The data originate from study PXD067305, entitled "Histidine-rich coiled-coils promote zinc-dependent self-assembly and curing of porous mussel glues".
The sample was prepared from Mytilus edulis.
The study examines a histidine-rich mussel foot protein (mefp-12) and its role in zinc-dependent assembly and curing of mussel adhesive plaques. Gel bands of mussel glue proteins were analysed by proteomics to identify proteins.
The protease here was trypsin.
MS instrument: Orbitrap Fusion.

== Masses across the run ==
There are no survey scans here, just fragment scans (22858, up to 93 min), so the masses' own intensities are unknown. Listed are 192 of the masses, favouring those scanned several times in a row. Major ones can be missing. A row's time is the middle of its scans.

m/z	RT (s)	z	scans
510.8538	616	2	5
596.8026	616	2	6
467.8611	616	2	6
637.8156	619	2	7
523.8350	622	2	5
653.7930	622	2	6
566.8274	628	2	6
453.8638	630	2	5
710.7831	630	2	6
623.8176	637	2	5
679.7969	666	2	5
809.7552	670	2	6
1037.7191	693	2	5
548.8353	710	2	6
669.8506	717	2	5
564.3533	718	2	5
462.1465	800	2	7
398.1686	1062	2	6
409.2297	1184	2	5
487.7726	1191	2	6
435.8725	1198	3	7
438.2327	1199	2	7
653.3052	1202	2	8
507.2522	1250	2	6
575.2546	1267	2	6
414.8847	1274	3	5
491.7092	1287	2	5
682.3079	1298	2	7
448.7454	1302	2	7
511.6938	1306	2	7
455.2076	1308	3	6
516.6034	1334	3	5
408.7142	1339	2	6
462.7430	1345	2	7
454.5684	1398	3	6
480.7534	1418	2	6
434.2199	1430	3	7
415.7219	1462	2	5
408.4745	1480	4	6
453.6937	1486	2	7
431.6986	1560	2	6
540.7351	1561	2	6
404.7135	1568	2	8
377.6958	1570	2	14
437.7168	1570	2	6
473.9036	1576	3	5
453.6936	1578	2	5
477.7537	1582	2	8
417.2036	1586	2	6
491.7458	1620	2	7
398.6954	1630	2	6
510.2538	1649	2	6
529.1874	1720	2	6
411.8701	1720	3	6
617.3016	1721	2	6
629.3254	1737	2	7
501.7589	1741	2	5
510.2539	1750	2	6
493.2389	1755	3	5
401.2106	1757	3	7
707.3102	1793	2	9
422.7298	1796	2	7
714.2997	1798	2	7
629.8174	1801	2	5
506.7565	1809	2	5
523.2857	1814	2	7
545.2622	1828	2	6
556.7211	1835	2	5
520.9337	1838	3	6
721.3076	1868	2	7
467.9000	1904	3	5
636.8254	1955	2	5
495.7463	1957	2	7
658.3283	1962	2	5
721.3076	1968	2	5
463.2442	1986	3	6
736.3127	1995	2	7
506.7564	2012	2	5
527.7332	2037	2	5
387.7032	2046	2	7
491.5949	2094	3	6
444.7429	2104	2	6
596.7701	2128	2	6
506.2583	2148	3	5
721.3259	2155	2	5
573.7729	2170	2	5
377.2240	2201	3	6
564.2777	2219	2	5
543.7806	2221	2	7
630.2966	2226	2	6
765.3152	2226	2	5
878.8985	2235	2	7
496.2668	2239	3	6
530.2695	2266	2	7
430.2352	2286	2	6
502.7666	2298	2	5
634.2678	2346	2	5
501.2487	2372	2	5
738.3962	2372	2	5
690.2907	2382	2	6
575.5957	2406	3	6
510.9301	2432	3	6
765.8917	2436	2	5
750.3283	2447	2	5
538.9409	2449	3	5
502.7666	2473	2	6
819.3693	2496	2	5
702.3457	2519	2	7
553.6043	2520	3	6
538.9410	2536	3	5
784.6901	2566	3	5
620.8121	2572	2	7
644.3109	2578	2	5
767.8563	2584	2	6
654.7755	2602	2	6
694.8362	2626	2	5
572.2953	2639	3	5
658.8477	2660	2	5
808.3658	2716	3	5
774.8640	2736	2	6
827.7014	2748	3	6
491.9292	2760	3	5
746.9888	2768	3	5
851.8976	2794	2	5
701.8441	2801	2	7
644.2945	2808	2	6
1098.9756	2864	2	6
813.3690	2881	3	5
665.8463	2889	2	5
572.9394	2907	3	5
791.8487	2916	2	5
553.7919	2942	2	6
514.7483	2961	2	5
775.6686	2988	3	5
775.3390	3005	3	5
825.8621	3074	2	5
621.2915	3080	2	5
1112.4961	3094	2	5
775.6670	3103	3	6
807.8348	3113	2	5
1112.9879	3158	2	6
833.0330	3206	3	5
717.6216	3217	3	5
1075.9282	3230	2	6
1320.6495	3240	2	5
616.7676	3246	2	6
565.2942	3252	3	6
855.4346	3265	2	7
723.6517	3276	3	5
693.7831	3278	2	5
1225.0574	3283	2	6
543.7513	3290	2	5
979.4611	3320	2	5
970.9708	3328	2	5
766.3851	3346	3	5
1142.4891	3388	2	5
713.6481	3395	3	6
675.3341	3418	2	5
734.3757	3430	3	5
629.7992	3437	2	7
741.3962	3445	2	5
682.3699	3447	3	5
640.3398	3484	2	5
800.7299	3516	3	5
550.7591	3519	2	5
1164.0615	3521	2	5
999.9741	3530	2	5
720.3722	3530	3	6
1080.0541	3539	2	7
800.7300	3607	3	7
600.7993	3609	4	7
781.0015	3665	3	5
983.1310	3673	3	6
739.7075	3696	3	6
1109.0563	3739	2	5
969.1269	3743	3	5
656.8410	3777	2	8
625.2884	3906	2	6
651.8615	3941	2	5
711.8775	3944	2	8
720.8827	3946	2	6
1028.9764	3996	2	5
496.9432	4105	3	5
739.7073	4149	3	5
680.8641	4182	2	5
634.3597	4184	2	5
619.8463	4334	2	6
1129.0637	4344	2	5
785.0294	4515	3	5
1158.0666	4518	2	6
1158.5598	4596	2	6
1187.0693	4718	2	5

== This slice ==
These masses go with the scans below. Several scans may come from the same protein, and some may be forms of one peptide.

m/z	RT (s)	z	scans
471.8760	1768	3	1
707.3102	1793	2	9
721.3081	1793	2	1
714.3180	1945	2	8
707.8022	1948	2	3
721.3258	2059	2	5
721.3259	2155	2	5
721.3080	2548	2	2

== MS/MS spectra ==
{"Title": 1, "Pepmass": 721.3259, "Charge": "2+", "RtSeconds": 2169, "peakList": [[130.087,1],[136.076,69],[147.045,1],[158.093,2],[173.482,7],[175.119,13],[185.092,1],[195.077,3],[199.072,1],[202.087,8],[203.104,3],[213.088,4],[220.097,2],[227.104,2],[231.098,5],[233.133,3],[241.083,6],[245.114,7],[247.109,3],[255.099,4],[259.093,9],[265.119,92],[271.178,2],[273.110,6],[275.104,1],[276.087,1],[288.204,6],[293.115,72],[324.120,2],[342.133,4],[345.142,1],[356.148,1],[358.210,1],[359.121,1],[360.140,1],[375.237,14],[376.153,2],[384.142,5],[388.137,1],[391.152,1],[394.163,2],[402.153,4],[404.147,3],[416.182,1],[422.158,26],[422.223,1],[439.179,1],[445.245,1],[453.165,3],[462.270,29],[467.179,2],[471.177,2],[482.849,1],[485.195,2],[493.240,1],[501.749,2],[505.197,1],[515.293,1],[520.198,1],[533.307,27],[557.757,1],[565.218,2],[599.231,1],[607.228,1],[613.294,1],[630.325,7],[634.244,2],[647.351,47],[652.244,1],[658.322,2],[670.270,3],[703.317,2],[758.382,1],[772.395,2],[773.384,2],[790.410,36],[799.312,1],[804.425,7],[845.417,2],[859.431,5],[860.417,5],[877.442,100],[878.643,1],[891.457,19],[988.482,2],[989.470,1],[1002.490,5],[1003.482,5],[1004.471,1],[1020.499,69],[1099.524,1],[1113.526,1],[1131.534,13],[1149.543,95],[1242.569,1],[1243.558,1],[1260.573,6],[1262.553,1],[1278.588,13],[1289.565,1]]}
Putative peptide: YEEE(me)SE(me)NASSLR (0.90)
Source protein: Paramyosin (MEDL_24660, A0A8S3RM96)
Annotation:
- 136.076: imm. Y
- 158.093: y1-NH3+
- 175.119: y1+
- 203.104: internal-E(me)S-CO
- 213.088: internal-E(me)S-H2O
- 231.098: internal-E(me)S
- 241.083: internal-EE-H2O
- 245.114: internal-EE(me)-CO
- 255.099: internal-EE(me)-H2O
- 259.093: internal-EE
- 265.119: a2+
- 271.178: y2-NH3+
- 273.110: internal-EE(me)
- 275.104: b2-H2O+
- 288.204: y2+
- 293.115: b2+
- 342.133: internal-EE(me)S-H2O
- 345.142: internal-SE(me)N
- 358.210: y3-NH3+
- 360.140: internal-EE(me)S
- 375.237: y3+
- 384.142: internal-EEE(me)-H2O
- 394.163: a3+
- 402.153: internal-EEE(me)
- 404.147: b3-H2O+
- 416.182: internal-SE(me)NA
- 422.158: b3+
- 445.245: y4-NH3+
- 462.270: y4+
- 501.749: y9-H2O++
- 515.293: y5-H2O+
- 533.307: y5+
- 565.218: b4+
- 630.325: y6-NH3+
- 634.244: b5-H2O+
- 647.351: y6+
- 652.244: b5+
- 772.395: y7-H2O+
- 773.384: y7-NH3+
- 790.410: y7+
- 859.431: y8-H2O+
- 860.417: y8-NH3+
- 877.442: y8+
- 1002.490: y9-H2O+
- 1003.482: y9-NH3+
- 1020.499: y9+
- 1131.534: y10-H2O+
- 1149.543: y10+
- 1260.573: y11-H2O+
- 1278.588: y11+

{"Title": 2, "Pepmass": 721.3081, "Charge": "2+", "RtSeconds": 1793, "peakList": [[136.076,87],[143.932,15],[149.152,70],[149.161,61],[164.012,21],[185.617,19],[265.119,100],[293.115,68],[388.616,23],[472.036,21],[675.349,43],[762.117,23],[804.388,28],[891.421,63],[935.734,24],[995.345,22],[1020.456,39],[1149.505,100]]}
Putative peptide: YEEESENASS(fo)LR (0.20); or YEEESENAS(fo)SLR (0.20); or another sequence or form (0.60)
Source protein: Paramyosin (MEDL_24660, A0A8S3RM96), if the peptide is right
Annotation under the best match:
- 136.076: imm. Y
- 265.119: a2+
- 293.115: b2+
- 675.349: y6+
- 804.388: y7+
- 891.421: y8+
- 1020.456: y9+
- 1149.505: y10+

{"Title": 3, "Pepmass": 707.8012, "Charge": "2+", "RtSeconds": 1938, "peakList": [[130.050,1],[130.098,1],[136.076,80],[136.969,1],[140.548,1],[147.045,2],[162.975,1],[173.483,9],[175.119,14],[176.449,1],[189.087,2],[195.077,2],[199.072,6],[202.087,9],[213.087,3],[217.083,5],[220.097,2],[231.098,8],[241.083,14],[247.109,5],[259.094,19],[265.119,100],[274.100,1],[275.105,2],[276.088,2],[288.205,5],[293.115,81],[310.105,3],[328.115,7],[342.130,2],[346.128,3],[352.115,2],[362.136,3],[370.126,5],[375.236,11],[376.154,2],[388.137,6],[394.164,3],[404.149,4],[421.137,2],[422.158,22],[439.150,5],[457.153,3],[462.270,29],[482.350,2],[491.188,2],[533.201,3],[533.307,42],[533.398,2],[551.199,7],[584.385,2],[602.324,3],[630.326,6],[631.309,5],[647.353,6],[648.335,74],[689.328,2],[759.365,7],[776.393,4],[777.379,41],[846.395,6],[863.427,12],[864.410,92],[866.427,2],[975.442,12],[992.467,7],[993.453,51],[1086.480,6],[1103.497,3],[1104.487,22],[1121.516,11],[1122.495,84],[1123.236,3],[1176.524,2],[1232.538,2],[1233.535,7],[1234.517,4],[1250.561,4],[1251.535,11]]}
Compared with scan 1, this peptide measures about 27.05 Da lighter. The peaks in common include that scan's b2+, b3+, y1+, y2+, y3+, y4+ and y5+. Shifted by that mass: that scan's y9+ to 993.453, y10+ to 1122.495, y11+ to 1251.535.
Putative peptide: YEEESEN(deam)ASSLR (0.99)
Source protein: Paramyosin (MEDL_24660, A0A8S3RM96)
Annotation:
- 136.076: imm. Y
- 175.119: y1+
- 189.087: internal-ES-CO
- 199.072: internal-ES-H2O
- 217.083: internal-ES
- 231.098: internal-EE-CO
- 241.083: internal-EE-H2O
- 259.094: internal-EE
- 265.119: a2+
- 275.105: b2-H2O+
- 288.205: y2+
- 293.115: b2+
- 328.115: internal-EES-H2O
- 346.128: internal-EES
- 370.126: internal-EEE-H2O
- 375.236: y3+
- 388.137: internal-EEE
- 394.164: a3+
- 404.149: b3-H2O+
- 422.158: b3+
- 462.270: y4+
- 533.307: y5+
- 551.199: b4+
- 630.326: y6-H2O+
- 631.309: y6-NH3+
- 648.335: y6+
- 759.365: y7-H2O+
- 777.379: y7+
- 846.395: y8-H2O+
- 864.410: y8+
- 975.442: y9-H2O+
- 993.453: y9+
- 1104.487: y10-H2O+
- 1122.495: y10+
- 1233.535: y11-H2O+
- 1234.517: y11-NH3+
- 1251.535: y11+

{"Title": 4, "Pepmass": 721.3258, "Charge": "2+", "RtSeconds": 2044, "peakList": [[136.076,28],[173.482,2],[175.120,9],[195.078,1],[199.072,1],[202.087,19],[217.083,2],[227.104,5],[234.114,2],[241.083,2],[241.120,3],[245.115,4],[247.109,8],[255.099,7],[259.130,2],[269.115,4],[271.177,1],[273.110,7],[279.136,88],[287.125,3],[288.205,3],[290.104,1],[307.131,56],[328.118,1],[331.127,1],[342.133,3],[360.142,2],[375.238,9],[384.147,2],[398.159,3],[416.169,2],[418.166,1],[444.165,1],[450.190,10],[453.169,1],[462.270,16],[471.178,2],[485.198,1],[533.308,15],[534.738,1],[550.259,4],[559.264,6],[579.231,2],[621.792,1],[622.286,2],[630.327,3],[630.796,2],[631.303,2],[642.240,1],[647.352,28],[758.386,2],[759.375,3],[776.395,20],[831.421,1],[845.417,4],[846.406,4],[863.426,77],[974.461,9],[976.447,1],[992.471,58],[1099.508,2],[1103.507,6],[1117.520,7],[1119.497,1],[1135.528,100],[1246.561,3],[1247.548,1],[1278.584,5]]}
The same precursor as scan 1, but 2 min earlier. A modification may sit on another residue here, which would move the fragments between the two sites. The peaks in common include that scan's y1+, y2+, y3+, y4+, y5+, y6+ and y11+.
Putative peptide: YE(me)E(me)ESENASSLR (0.85); or another sequence or form (0.15)
Source protein: Paramyosin (MEDL_24660, A0A8S3RM96)
Annotation:
- 136.076: imm. Y
- 175.120: y1+
- 199.072: internal-ES-H2O
- 217.083: internal-ES
- 245.115: internal-E(me)E-CO
- 255.099: internal-E(me)E-H2O
- 259.130: internal-E(me)E(me)-CO
- 269.115: internal-E(me)E(me)-H2O
- 271.177: y2-NH3+
- 273.110: internal-E(me)E
- 279.136: a2+
- 287.125: internal-E(me)E(me)
- 288.205: y2+
- 307.131: b2+
- 331.127: internal-SEN
- 342.133: internal-E(me)ES-H2O
- 360.142: internal-E(me)ES
- 375.238: y3+
- 398.159: internal-E(me)E(me)E-H2O
- 416.169: internal-E(me)E(me)E
- 450.190: b3+
- 462.270: y4+
- 533.308: y5+
- 559.264: y10-H2O++
- 579.231: b4+
- 630.327: y6-NH3+
- 630.796: y11-H2O++
- 631.303: y11-H2O++ iso1
- 647.352: y6+
- 758.386: y7-H2O+
- 759.375: y7-NH3+
- 776.395: y7+
- 845.417: y8-H2O+
- 846.406: y8-NH3+
- 863.426: y8+
- 974.461: y9-H2O+
- 992.471: y9+
- 1117.520: y10-H2O+
- 1135.528: y10+
- 1278.584: y11+

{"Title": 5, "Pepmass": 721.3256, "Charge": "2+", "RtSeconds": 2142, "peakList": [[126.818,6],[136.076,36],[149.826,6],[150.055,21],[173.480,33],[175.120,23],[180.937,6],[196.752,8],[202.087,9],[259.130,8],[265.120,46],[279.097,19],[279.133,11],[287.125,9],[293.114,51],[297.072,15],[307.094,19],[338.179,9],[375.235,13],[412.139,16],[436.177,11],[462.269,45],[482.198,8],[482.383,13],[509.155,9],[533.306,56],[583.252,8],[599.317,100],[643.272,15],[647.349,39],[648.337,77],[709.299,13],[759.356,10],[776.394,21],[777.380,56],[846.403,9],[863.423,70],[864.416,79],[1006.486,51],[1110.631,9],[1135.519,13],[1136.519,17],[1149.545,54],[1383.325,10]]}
The same precursor as scan 4, but 2 min later. A modification may sit on another residue here, which would move the fragments between the two sites. Recurring here: that scan's y1+, y3+, y4+, y5+, y6+, y7+ and y8+.
Putative peptide: YEE(me)E(me)SENASSLR (0.90)
Source protein: Paramyosin (MEDL_24660, A0A8S3RM96)
Annotation:
- 136.076: imm. Y
- 175.120: y1+
- 259.130: internal-E(me)E(me)-CO
- 265.120: a2+
- 287.125: internal-E(me)E(me)
- 293.114: b2+
- 375.235: y3+
- 436.177: b3+
- 462.269: y4+
- 533.306: y5+
- 647.349: y6+
- 776.394: y7+
- 846.403: y8-NH3+
- 863.423: y8+
- 1006.486: y9+
- 1149.545: y10+

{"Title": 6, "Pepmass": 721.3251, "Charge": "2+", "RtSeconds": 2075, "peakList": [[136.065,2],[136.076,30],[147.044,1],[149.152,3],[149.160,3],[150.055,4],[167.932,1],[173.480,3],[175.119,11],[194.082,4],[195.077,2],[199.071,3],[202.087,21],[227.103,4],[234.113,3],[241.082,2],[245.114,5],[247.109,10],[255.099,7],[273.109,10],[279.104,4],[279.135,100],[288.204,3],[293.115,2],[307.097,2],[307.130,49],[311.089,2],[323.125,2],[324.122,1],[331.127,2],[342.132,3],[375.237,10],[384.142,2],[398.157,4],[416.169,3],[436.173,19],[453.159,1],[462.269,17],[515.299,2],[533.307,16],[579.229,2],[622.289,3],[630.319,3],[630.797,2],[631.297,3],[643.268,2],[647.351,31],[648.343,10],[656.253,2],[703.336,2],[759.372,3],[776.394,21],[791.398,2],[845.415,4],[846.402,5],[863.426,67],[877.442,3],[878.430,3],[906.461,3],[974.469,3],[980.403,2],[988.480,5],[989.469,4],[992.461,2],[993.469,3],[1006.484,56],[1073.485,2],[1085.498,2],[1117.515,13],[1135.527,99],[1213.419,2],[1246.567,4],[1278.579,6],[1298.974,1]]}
Same precursor as scan 5. A modification may sit on another residue here, which would move the fragments between the two sites. Recurring here: scan 5's y1+, y3+, y4+, y5+, y6+, y7+, y8+ and y9+.
Putative peptide: YE(me)EE(me)SENASSLR (0.90)
Source protein: Paramyosin (MEDL_24660, A0A8S3RM96)
Annotation:
- 136.076: imm. Y
- 175.119: y1+
- 245.114: internal-E(me)E-CO
- 255.099: internal-E(me)E-H2O
- 273.109: internal-E(me)E
- 279.135: a2+
- 288.204: y2+
- 307.130: b2+
- 331.127: internal-SEN
- 375.237: y3+
- 398.157: internal-E(me)EE(me)-H2O
- 416.169: internal-E(me)EE(me)
- 436.173: b3+
- 462.269: y4+
- 515.299: y5-H2O+
- 533.307: y5+
- 579.229: b4+
- 630.319: y6-NH3+
- 630.797: y11-H2O++
- 631.297: y11-H2O++ iso1
- 647.351: y6+
- 759.372: y7-NH3+
- 776.394: y7+
- 845.415: y8-H2O+
- 846.402: y8-NH3+
- 863.426: y8+
- 988.480: y9-H2O+
- 1006.484: y9+
- 1117.515: y10-H2O+
- 1135.527: y10+
- 1278.579: y11+

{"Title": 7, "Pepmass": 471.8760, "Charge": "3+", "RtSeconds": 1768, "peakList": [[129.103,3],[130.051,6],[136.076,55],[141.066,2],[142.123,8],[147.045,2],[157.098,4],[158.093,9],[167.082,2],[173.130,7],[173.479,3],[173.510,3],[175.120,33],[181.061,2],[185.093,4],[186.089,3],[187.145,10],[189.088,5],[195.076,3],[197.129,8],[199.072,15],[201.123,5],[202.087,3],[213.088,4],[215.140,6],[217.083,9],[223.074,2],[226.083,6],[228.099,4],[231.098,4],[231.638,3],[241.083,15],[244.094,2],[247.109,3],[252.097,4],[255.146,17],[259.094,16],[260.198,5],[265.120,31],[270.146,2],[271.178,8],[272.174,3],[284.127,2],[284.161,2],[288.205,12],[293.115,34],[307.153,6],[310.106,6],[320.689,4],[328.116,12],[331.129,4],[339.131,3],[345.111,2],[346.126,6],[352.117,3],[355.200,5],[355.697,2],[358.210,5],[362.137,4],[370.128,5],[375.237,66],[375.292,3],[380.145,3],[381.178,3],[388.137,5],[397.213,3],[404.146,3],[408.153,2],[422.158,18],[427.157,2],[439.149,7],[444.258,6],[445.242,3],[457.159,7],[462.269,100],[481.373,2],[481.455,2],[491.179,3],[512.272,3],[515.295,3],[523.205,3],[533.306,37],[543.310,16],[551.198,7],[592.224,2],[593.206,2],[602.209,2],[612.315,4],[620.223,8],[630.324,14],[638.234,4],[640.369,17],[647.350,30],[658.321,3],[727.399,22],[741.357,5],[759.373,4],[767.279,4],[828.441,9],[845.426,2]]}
Against scan 3, the neutral mass is about 0.98 Da lighter. The peaks in common include that scan's b2+, b3+, b4+, y1+, y2+, y3+, y4+ and y5+. Shifted by that mass: scan 3's y6+ to 647.350.
Putative peptide: YEEESENASSLR (0.99)
Source protein: Paramyosin (MEDL_24660, A0A8S3RM96)
Annotation:
- 136.076: imm. Y
- 158.093: y1-NH3+
- 173.130: internal-SL-CO
- 175.120: y1+
- 186.089: internal-NA
- 189.088: internal-ES-CO
- 199.072: internal-ES-H2O
- 201.123: internal-SL
- 217.083: internal-ES
- 226.083: internal-EN-H2O
- 231.098: internal-EE-CO
- 231.638: y4++
- 241.083: internal-EE-H2O
- 244.094: internal-EN
- 259.094: internal-EE
- 265.120: a2+
- 271.178: y2-NH3+
- 288.205: y2+
- 293.115: b2+
- 328.116: internal-EES-H2O
- 331.129: internal-SEN
- 346.126: internal-EES
- 358.210: y3-NH3+
- 370.128: internal-EEE-H2O
- 375.237: y3+
- 388.137: internal-EEE
- 404.146: b3-H2O+
- 422.158: b3+
- 444.258: y4-H2O+
- 445.242: y4-NH3+
- 462.269: y4+
- 515.295: y5-H2O+
- 523.205: a4+
- 533.306: y5+
- 551.198: b4+
- 620.223: b5-H2O+
- 630.324: y6-NH3+
- 638.234: b5+
- 647.350: y6+
- 759.373: y7-NH3+
- 767.279: b6+

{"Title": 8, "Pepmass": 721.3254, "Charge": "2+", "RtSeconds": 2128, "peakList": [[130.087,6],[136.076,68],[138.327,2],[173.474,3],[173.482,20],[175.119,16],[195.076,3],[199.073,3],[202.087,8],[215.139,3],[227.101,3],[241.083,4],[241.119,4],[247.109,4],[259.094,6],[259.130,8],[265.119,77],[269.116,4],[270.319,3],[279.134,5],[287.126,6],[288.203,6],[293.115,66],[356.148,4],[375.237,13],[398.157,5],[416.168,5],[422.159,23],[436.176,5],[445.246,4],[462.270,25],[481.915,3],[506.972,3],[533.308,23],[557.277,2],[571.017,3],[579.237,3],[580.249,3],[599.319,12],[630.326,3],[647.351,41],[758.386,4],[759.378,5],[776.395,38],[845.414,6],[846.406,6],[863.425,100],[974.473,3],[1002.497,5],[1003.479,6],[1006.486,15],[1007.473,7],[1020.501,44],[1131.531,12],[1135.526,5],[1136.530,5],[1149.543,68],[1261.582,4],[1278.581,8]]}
The same precursor as scan 5 and at about the same time. Shared peaks include scan 5's y3+, y4+, y5+, y6+, y7+, y8+, y9+ and y10+.
Putative peptide: YEE(me)E(me)SENASSLR (0.90)
Source protein: Paramyosin (MEDL_24660, A0A8S3RM96)
Annotation:
- 136.076: imm. Y
- 175.119: y1+
- 259.130: internal-E(me)E(me)-CO
- 265.119: a2+
- 269.116: internal-E(me)E(me)-H2O
- 287.126: internal-E(me)E(me)
- 288.203: y2+
- 293.115: b2+
- 375.237: y3+
- 398.157: internal-EE(me)E(me)-H2O
- 416.168: internal-EE(me)E(me)
- 436.176: b3+
- 445.246: y4-NH3+
- 462.270: y4+
- 533.308: y5+
- 579.237: b4+
- 630.326: y6-NH3+
- 647.351: y6+
- 758.386: y7-H2O+
- 776.395: y7+
- 845.414: y8-H2O+
- 846.406: y8-NH3+
- 863.425: y8+
- 1006.486: y9+
- 1131.531: y10-H2O+
- 1149.543: y10+
- 1278.581: y11+

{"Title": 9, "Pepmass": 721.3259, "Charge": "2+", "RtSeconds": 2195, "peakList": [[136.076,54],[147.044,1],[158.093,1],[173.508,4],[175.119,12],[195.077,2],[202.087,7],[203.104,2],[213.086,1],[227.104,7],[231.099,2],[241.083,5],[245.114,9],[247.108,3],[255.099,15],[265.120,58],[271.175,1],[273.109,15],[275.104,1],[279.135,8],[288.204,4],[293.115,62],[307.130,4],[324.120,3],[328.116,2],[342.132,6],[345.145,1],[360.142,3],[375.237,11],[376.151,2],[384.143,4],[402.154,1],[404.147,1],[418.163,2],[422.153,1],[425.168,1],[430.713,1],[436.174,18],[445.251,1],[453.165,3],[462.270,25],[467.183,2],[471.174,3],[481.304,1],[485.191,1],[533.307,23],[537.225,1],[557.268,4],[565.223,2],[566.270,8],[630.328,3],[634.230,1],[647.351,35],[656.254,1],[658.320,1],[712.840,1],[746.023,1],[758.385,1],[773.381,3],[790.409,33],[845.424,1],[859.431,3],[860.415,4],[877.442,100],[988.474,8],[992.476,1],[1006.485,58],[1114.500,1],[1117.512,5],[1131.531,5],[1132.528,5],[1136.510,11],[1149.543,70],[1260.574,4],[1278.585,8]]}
Same precursor as scan 1 and at about the same time. A modification may sit on another residue here, which would move the fragments between the two sites. The peaks in common include that scan's y3+, y4+, y5+, y6+, y7+, y8+, y10+ and y11+.
Putative peptide: YEE(me)ESE(me)NASSLR (0.90)
Source protein: Paramyosin (MEDL_24660, A0A8S3RM96)
Annotation:
- 136.076: imm. Y
- 158.093: y1-NH3+
- 175.119: y1+
- 203.104: internal-SE(me)-CO
- 213.086: internal-SE(me)-H2O
- 231.099: internal-SE(me)
- 245.114: internal-EE(me)-CO
- 255.099: internal-EE(me)-H2O
- 265.120: a2+
- 271.175: y2-NH3+
- 273.109: internal-EE(me)
- 275.104: b2-H2O+
- 288.204: y2+
- 293.115: b2+
- 342.132: internal-E(me)ES-H2O
- 360.142: internal-E(me)ES
- 375.237: y3+
- 384.143: internal-EE(me)E-H2O
- 402.154: internal-EE(me)E
- 418.163: b3-H2O+
- 430.713: y8-NH3++
- 436.174: b3+
- 462.270: y4+
- 533.307: y5+
- 566.270: y10-H2O++
- 630.328: y6-NH3+
- 647.351: y6+
- 773.381: y7-NH3+
- 790.409: y7+
- 859.431: y8-H2O+
- 860.415: y8-NH3+
- 877.442: y8+
- 988.474: y9-H2O+
- 1006.485: y9+
- 1131.531: y10-H2O+
- 1132.528: y10-H2O+ iso1
- 1149.543: y10+
- 1260.574: y11-H2O+
- 1278.585: y11+

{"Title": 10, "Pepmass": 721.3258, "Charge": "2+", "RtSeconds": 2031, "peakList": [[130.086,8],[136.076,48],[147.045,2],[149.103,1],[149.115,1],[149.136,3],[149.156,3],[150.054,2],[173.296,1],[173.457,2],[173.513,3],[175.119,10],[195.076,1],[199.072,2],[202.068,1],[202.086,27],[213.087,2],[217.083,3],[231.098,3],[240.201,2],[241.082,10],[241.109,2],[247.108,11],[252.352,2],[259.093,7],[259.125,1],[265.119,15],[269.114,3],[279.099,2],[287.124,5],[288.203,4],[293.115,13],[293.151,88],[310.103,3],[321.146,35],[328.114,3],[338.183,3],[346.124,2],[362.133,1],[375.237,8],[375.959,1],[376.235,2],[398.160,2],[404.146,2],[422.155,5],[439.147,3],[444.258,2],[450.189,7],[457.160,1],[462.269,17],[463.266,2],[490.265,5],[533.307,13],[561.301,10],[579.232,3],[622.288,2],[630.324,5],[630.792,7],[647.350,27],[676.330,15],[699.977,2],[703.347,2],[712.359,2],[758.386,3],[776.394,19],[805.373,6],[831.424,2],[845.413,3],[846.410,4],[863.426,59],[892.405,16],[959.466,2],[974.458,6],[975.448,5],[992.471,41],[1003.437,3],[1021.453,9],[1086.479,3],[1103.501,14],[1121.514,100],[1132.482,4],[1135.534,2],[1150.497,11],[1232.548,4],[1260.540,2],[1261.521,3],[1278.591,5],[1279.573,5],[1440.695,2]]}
Same precursor as scan 4 and at about the same time. Shared peaks include that scan's y4+, y5+, y6+, y7+, y8+, y9+, y10+ and y11+.
Putative peptide: YE(me)E(me)ESENASSLR (0.90)
Source protein: Paramyosin (MEDL_24660, A0A8S3RM96)
Annotation:
- 136.076: imm. Y
- 175.119: y1+
- 288.203: y2+
- 328.114: internal-ESE-H2O
- 346.124: internal-ESE
- 375.237: y3+
- 444.258: y4-H2O+
- 450.189: b3+
- 462.269: y4+
- 533.307: y5+
- 579.232: b4+
- 630.324: y6-NH3+
- 630.792: y11-H2O++
- 647.350: y6+
- 758.386: y7-H2O+
- 776.394: y7+
- 845.413: y8-H2O+
- 863.426: y8+
- 974.458: y9-H2O+
- 975.448: y9-NH3+
- 992.471: y9+
- 1135.534: y10+
- 1278.591: y11+

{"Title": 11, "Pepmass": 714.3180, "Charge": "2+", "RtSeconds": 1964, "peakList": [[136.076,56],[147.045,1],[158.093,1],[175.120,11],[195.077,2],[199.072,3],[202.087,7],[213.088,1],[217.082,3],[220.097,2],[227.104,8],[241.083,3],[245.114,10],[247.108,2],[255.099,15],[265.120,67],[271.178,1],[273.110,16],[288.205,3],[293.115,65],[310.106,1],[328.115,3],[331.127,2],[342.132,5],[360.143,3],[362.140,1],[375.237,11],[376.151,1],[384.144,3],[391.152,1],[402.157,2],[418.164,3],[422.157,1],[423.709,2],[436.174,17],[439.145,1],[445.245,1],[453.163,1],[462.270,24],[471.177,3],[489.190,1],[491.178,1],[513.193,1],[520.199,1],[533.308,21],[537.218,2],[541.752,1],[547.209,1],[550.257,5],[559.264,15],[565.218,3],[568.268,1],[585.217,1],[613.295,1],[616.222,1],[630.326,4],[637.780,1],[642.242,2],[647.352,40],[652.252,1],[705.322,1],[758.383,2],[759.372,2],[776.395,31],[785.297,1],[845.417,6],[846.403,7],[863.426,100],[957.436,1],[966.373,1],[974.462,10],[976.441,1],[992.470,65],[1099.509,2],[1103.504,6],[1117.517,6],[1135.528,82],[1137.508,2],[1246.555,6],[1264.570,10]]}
Relative to scan 6, the neutral mass is about 14.01 Da lighter. The peaks in common include scan 6's y2+, y3+, y4+, y5+, y6+, y7+, y8+ and y10+. Shifted by that mass: scan 6's b2+ to 293.115, b4+ to 565.218, y9+ to 992.470, y11+ to 1264.570.
Putative peptide: YEE(me)ESENASSLR (0.90)
Source protein: Paramyosin (MEDL_24660, A0A8S3RM96)
Annotation:
- 136.076: imm. Y
- 158.093: y1-NH3+
- 175.120: y1+
- 199.072: internal-ES-H2O
- 217.082: internal-ES
- 245.114: internal-EE(me)-CO
- 255.099: internal-EE(me)-H2O
- 265.120: a2+
- 271.178: y2-NH3+
- 273.110: internal-EE(me)
- 288.205: y2+
- 293.115: b2+
- 331.127: internal-SEN
- 342.132: internal-E(me)ES-H2O
- 360.143: internal-E(me)ES
- 375.237: y3+
- 418.164: b3-H2O+
- 436.174: b3+
- 445.245: y4-NH3+
- 462.270: y4+
- 533.308: y5+
- 537.218: a4+
- 547.209: b4-H2O+
- 559.264: y10-H2O++
- 565.218: b4+
- 568.268: y10++
- 630.326: y6-NH3+
- 647.352: y6+
- 652.252: b5+
- 705.322: parent-H2O++
- 758.383: y7-H2O+
- 759.372: y7-NH3+
- 776.395: y7+
- 845.417: y8-H2O+
- 846.403: y8-NH3+
- 863.426: y8+
- 966.373: b8+
- 974.462: y9-H2O+
- 992.470: y9+
- 1117.517: y10-H2O+
- 1135.528: y10+
- 1246.555: y11-H2O+
- 1264.570: y11+

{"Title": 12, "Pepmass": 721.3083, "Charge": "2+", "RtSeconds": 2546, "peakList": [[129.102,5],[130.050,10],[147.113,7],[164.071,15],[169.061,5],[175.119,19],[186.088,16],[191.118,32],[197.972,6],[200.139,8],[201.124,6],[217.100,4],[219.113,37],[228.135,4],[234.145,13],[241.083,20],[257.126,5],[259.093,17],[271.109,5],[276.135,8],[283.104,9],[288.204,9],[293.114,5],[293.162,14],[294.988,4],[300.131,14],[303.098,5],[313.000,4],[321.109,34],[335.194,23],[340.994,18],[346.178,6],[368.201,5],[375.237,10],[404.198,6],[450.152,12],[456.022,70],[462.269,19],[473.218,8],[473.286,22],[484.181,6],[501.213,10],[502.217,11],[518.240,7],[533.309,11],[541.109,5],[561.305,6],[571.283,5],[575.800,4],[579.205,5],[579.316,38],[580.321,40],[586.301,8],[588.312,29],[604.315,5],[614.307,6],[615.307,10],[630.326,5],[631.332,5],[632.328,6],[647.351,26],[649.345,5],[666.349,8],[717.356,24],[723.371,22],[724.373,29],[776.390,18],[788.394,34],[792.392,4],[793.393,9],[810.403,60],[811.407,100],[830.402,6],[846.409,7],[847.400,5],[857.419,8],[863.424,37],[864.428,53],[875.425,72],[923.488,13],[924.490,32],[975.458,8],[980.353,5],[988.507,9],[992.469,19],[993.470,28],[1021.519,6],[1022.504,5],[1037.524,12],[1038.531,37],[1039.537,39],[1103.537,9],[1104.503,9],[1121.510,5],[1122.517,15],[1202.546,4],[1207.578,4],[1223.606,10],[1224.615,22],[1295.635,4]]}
Against scan 7, the neutral mass is about 28.00 Da heavier. Shared peaks include scan 7's y1+, y2+, y3+, y4+, y5+ and y6+. Moved by the same mass: that scan's b2+ to 321.109, b3+ to 450.152.
Putative peptide: (fo)-YEEESENASSLR (0.85); or another sequence or form (0.15)
Source protein: Paramyosin (MEDL_24660, A0A8S3RM96)
Annotation:
- 164.071: a1+
- 175.119: y1+
- 288.204: y2+
- 293.114: a2+
- 303.098: b2-H2O+
- 321.109: b2+
- 375.237: y3+
- 450.152: b3+
- 462.269: y4+
- 533.309: y5+
- 630.326: y6-NH3+
- 647.351: y6+
- 776.390: y7+
- 863.424: y8+
- 980.353: b8+
- 992.469: y9+
- 1121.510: y10+

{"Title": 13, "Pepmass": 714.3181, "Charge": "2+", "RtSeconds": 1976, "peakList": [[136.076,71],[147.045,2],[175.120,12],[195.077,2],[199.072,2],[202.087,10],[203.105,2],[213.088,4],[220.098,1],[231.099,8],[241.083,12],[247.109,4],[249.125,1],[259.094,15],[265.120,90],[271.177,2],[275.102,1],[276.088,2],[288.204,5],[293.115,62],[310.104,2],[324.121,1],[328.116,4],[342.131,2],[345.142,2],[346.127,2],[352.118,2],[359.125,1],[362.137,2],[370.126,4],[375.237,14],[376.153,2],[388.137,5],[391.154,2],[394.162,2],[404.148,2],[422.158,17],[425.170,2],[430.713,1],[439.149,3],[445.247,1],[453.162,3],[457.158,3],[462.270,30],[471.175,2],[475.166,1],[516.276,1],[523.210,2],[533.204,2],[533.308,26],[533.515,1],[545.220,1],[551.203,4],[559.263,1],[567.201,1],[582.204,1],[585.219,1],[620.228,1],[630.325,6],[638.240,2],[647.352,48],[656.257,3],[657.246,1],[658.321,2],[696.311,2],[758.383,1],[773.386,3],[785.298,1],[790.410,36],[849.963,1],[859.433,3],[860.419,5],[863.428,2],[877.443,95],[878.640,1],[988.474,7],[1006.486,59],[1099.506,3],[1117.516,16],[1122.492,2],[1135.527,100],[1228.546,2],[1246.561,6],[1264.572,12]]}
The same precursor as scan 11 and at about the same time. A modification may sit on another residue here, which would move the fragments between the two sites. The peaks in common include that scan's y1+, y2+, y3+, y4+, y5+, y6+, y10+ and y11+.
Putative peptide: YEEESE(me)NASSLR (0.90)
Source protein: Paramyosin (MEDL_24660, A0A8S3RM96)
Annotation:
- 136.076: imm. Y
- 175.120: y1+
- 203.105: internal-SE(me)-CO
- 213.088: internal-SE(me)-H2O
- 231.099: internal-SE(me)
- 241.083: internal-EE-H2O
- 259.094: internal-EE
- 265.120: a2+
- 271.177: y2-NH3+
- 275.102: b2-H2O+
- 288.204: y2+
- 293.115: b2+
- 328.116: internal-EES-H2O
- 345.142: internal-SE(me)N
- 346.127: internal-EES
- 370.126: internal-EEE-H2O
- 375.237: y3+
- 388.137: internal-EEE
- 394.162: a3+
- 404.148: b3-H2O+
- 422.158: b3+
- 430.713: y8-NH3++
- 445.247: y4-NH3+
- 462.270: y4+
- 475.166: internal-EEES
- 516.276: y5-NH3+
- 523.210: a4+
- 533.308: y5+
- 551.203: b4+
- 559.263: y10-H2O++
- 620.228: b5-H2O+
- 630.325: y6-NH3+
- 638.240: b5+
- 647.352: y6+
- 773.386: y7-NH3+
- 790.410: y7+
- 859.433: y8-H2O+
- 860.419: y8-NH3+
- 877.443: y8+
- 988.474: y9-H2O+
- 1006.486: y9+
- 1117.516: y10-H2O+
- 1135.527: y10+
- 1246.561: y11-H2O+
- 1264.572: y11+

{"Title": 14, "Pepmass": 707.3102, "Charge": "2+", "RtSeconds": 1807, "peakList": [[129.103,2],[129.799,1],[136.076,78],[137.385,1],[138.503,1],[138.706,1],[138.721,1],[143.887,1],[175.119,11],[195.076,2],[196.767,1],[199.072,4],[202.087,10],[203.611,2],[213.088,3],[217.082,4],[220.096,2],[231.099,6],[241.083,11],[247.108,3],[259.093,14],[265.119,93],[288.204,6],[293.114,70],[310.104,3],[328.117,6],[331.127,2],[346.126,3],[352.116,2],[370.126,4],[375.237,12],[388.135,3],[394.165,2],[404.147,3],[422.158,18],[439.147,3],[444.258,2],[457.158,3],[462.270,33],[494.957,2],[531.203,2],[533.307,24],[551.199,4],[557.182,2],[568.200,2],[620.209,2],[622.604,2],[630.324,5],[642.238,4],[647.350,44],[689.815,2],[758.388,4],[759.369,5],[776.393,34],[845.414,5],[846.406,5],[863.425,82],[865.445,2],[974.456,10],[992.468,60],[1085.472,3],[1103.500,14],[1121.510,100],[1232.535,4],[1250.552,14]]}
Same neutral mass as scan 7, in a different charge state. Recurring here: that scan's b3+, b4+, y1+, y2+, y3+, y4+, y5+ and y6+.
Putative peptide: YEEESENASSLR (0.99)
Source protein: Paramyosin (MEDL_24660, A0A8S3RM96)
Annotation:
- 136.076: imm. Y
- 175.119: y1+
- 199.072: internal-ES-H2O
- 217.082: internal-ES
- 231.099: internal-EE-CO
- 241.083: internal-EE-H2O
- 259.093: internal-EE
- 265.119: a2+
- 288.204: y2+
- 293.114: b2+
- 328.117: internal-EES-H2O
- 331.127: internal-SEN
- 346.126: internal-EES
- 370.126: internal-EEE-H2O
- 375.237: y3+
- 388.135: internal-EEE
- 394.165: a3+
- 404.147: b3-H2O+
- 422.158: b3+
- 444.258: y4-H2O+
- 462.270: y4+
- 533.307: y5+
- 551.199: b4+
- 630.324: y6-NH3+
- 647.350: y6+
- 758.388: y7-H2O+
- 759.369: y7-NH3+
- 776.393: y7+
- 845.414: y8-H2O+
- 846.406: y8-NH3+
- 863.425: y8+
- 974.456: y9-H2O+
- 992.468: y9+
- 1103.500: y10-H2O+
- 1121.510: y10+
- 1232.535: y11-H2O+
- 1250.552: y11+

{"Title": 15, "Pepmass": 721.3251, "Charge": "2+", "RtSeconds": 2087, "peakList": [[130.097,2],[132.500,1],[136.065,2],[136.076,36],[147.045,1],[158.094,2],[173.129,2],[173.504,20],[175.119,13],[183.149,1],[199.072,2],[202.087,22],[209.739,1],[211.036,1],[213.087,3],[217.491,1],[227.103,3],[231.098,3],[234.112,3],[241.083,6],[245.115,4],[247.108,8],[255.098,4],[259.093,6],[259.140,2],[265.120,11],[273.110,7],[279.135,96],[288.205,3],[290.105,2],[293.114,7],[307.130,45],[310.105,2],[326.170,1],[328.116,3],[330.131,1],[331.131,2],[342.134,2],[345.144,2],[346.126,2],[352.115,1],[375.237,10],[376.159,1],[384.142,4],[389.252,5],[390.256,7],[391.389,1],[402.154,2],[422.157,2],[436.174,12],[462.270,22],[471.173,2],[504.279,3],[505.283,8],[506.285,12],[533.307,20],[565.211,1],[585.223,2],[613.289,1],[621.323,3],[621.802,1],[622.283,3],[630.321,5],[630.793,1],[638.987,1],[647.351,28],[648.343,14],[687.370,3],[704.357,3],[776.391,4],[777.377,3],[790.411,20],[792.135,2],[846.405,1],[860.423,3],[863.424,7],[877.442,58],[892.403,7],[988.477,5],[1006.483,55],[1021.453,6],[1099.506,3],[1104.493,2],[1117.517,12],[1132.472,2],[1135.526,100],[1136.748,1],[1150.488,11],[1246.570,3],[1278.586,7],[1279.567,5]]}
Same precursor as scan 6 and at about the same time. A modification may sit on another residue here, which would move the fragments between the two sites. The peaks in common include scan 6's y2+, y3+, y4+, y5+, y6+, y9+, y10+ and y11+.
Putative peptide: YE(me)EESE(me)NASSLR (0.90)
Source protein: Paramyosin (MEDL_24660, A0A8S3RM96)
Annotation:
- 136.076: imm. Y
- 158.094: y1-NH3+
- 175.119: y1+
- 213.087: internal-SE(me)-H2O
- 231.098: internal-SE(me)
- 241.083: internal-EE-H2O
- 245.115: internal-E(me)E-CO
- 255.098: internal-E(me)E-H2O
- 259.093: internal-EE
- 273.110: internal-E(me)E
- 279.135: a2+
- 288.205: y2+
- 307.130: b2+
- 328.116: internal-EES-H2O
- 345.144: internal-SE(me)N
- 346.126: internal-EES
- 375.237: y3+
- 384.142: internal-E(me)EE-H2O
- 402.154: internal-E(me)EE
- 436.174: b3+
- 462.270: y4+
- 533.307: y5+
- 630.321: y6-NH3+
- 630.793: y11-H2O++
- 647.351: y6+
- 790.411: y7+
- 860.423: y8-NH3+
- 877.442: y8+
- 988.477: y9-H2O+
- 1006.483: y9+
- 1117.517: y10-H2O+
- 1135.526: y10+
- 1278.586: y11+

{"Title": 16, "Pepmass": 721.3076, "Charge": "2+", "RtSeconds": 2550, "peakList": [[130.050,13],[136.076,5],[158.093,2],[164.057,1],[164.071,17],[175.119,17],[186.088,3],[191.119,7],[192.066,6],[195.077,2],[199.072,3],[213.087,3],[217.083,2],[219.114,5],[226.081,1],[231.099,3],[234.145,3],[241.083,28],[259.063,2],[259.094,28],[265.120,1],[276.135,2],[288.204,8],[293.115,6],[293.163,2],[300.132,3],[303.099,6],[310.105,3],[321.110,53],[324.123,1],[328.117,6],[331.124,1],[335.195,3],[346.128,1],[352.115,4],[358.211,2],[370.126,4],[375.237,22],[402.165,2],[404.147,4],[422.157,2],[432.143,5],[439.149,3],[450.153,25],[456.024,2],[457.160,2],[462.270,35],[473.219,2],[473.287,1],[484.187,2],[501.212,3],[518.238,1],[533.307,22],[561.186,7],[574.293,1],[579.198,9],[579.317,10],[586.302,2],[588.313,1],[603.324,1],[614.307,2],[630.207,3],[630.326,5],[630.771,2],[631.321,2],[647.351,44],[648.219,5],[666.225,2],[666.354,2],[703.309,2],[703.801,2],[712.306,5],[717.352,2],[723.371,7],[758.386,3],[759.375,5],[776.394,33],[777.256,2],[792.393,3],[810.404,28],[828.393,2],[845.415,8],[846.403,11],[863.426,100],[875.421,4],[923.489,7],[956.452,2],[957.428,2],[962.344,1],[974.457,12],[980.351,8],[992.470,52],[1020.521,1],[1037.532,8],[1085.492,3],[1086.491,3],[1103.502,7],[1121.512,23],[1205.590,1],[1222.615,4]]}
The same precursor as scan 12 and at about the same time. Recurring here: scan 12's y3+, y4+, y5+, y6+, y7+, y8+, y9+ and y10+.
Putative peptide: (fo)-YEEESENASSLR (0.80); or another sequence or form (0.20)
Source protein: Paramyosin (MEDL_24660, A0A8S3RM96), if the peptide is right
Annotation:
- 136.076: imm. Y
- 158.093: y1-NH3+
- 164.071: a1+
- 175.119: y1+
- 186.088: internal-NA
- 192.066: b1+
- 199.072: internal-ES-H2O
- 217.083: internal-ES
- 231.099: internal-EE-CO
- 241.083: internal-EE-H2O
- 259.094: internal-EE
- 288.204: y2+
- 293.115: a2+
- 303.099: b2-H2O+
- 321.110: b2+
- 328.117: internal-EES-H2O
- 331.124: internal-SEN
- 346.128: internal-EES
- 358.211: y3-NH3+
- 375.237: y3+
- 402.165: internal-SENA
- 422.157: a3+
- 432.143: b3-H2O+
- 450.153: b3+
- 462.270: y4+
- 533.307: y5+
- 561.186: b4-H2O+
- 579.198: b4+
- 630.326: y6-NH3+
- 647.351: y6+
- 648.219: b5-H2O+
- 666.225: b5+
- 712.306: parent-H2O++
- 758.386: y7-H2O+
- 759.375: y7-NH3+
- 776.394: y7+
- 777.256: b6-H2O+
- 845.415: y8-H2O+
- 846.403: y8-NH3+
- 863.426: y8+
- 962.344: b8-H2O+
- 974.457: y9-H2O+
- 980.351: b8+
- 992.470: y9+
- 1103.502: y10-H2O+
- 1121.512: y10+

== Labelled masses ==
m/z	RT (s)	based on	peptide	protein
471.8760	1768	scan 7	YEEESENASSLR	Paramyosin (A0A8S3RM96)
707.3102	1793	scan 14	YEEESENASSLR	Paramyosin (A0A8S3RM96)
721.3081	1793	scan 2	YEEESENASS(fo)LR (only a guess)	Paramyosin (A0A8S3RM96), if the peptide is right
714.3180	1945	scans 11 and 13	YEE(me)ESENASSLR	Paramyosin (A0A8S3RM96)
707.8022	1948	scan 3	YEEESEN(deam)ASSLR	Paramyosin (A0A8S3RM96)
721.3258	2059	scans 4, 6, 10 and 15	YE(me)E(me)ESENASSLR	Paramyosin (A0A8S3RM96)
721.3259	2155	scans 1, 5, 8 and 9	YEEE(me)SE(me)NASSLR	Paramyosin (A0A8S3RM96)
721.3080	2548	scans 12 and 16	(fo)-YEEESENASSLR	Paramyosin (A0A8S3RM96)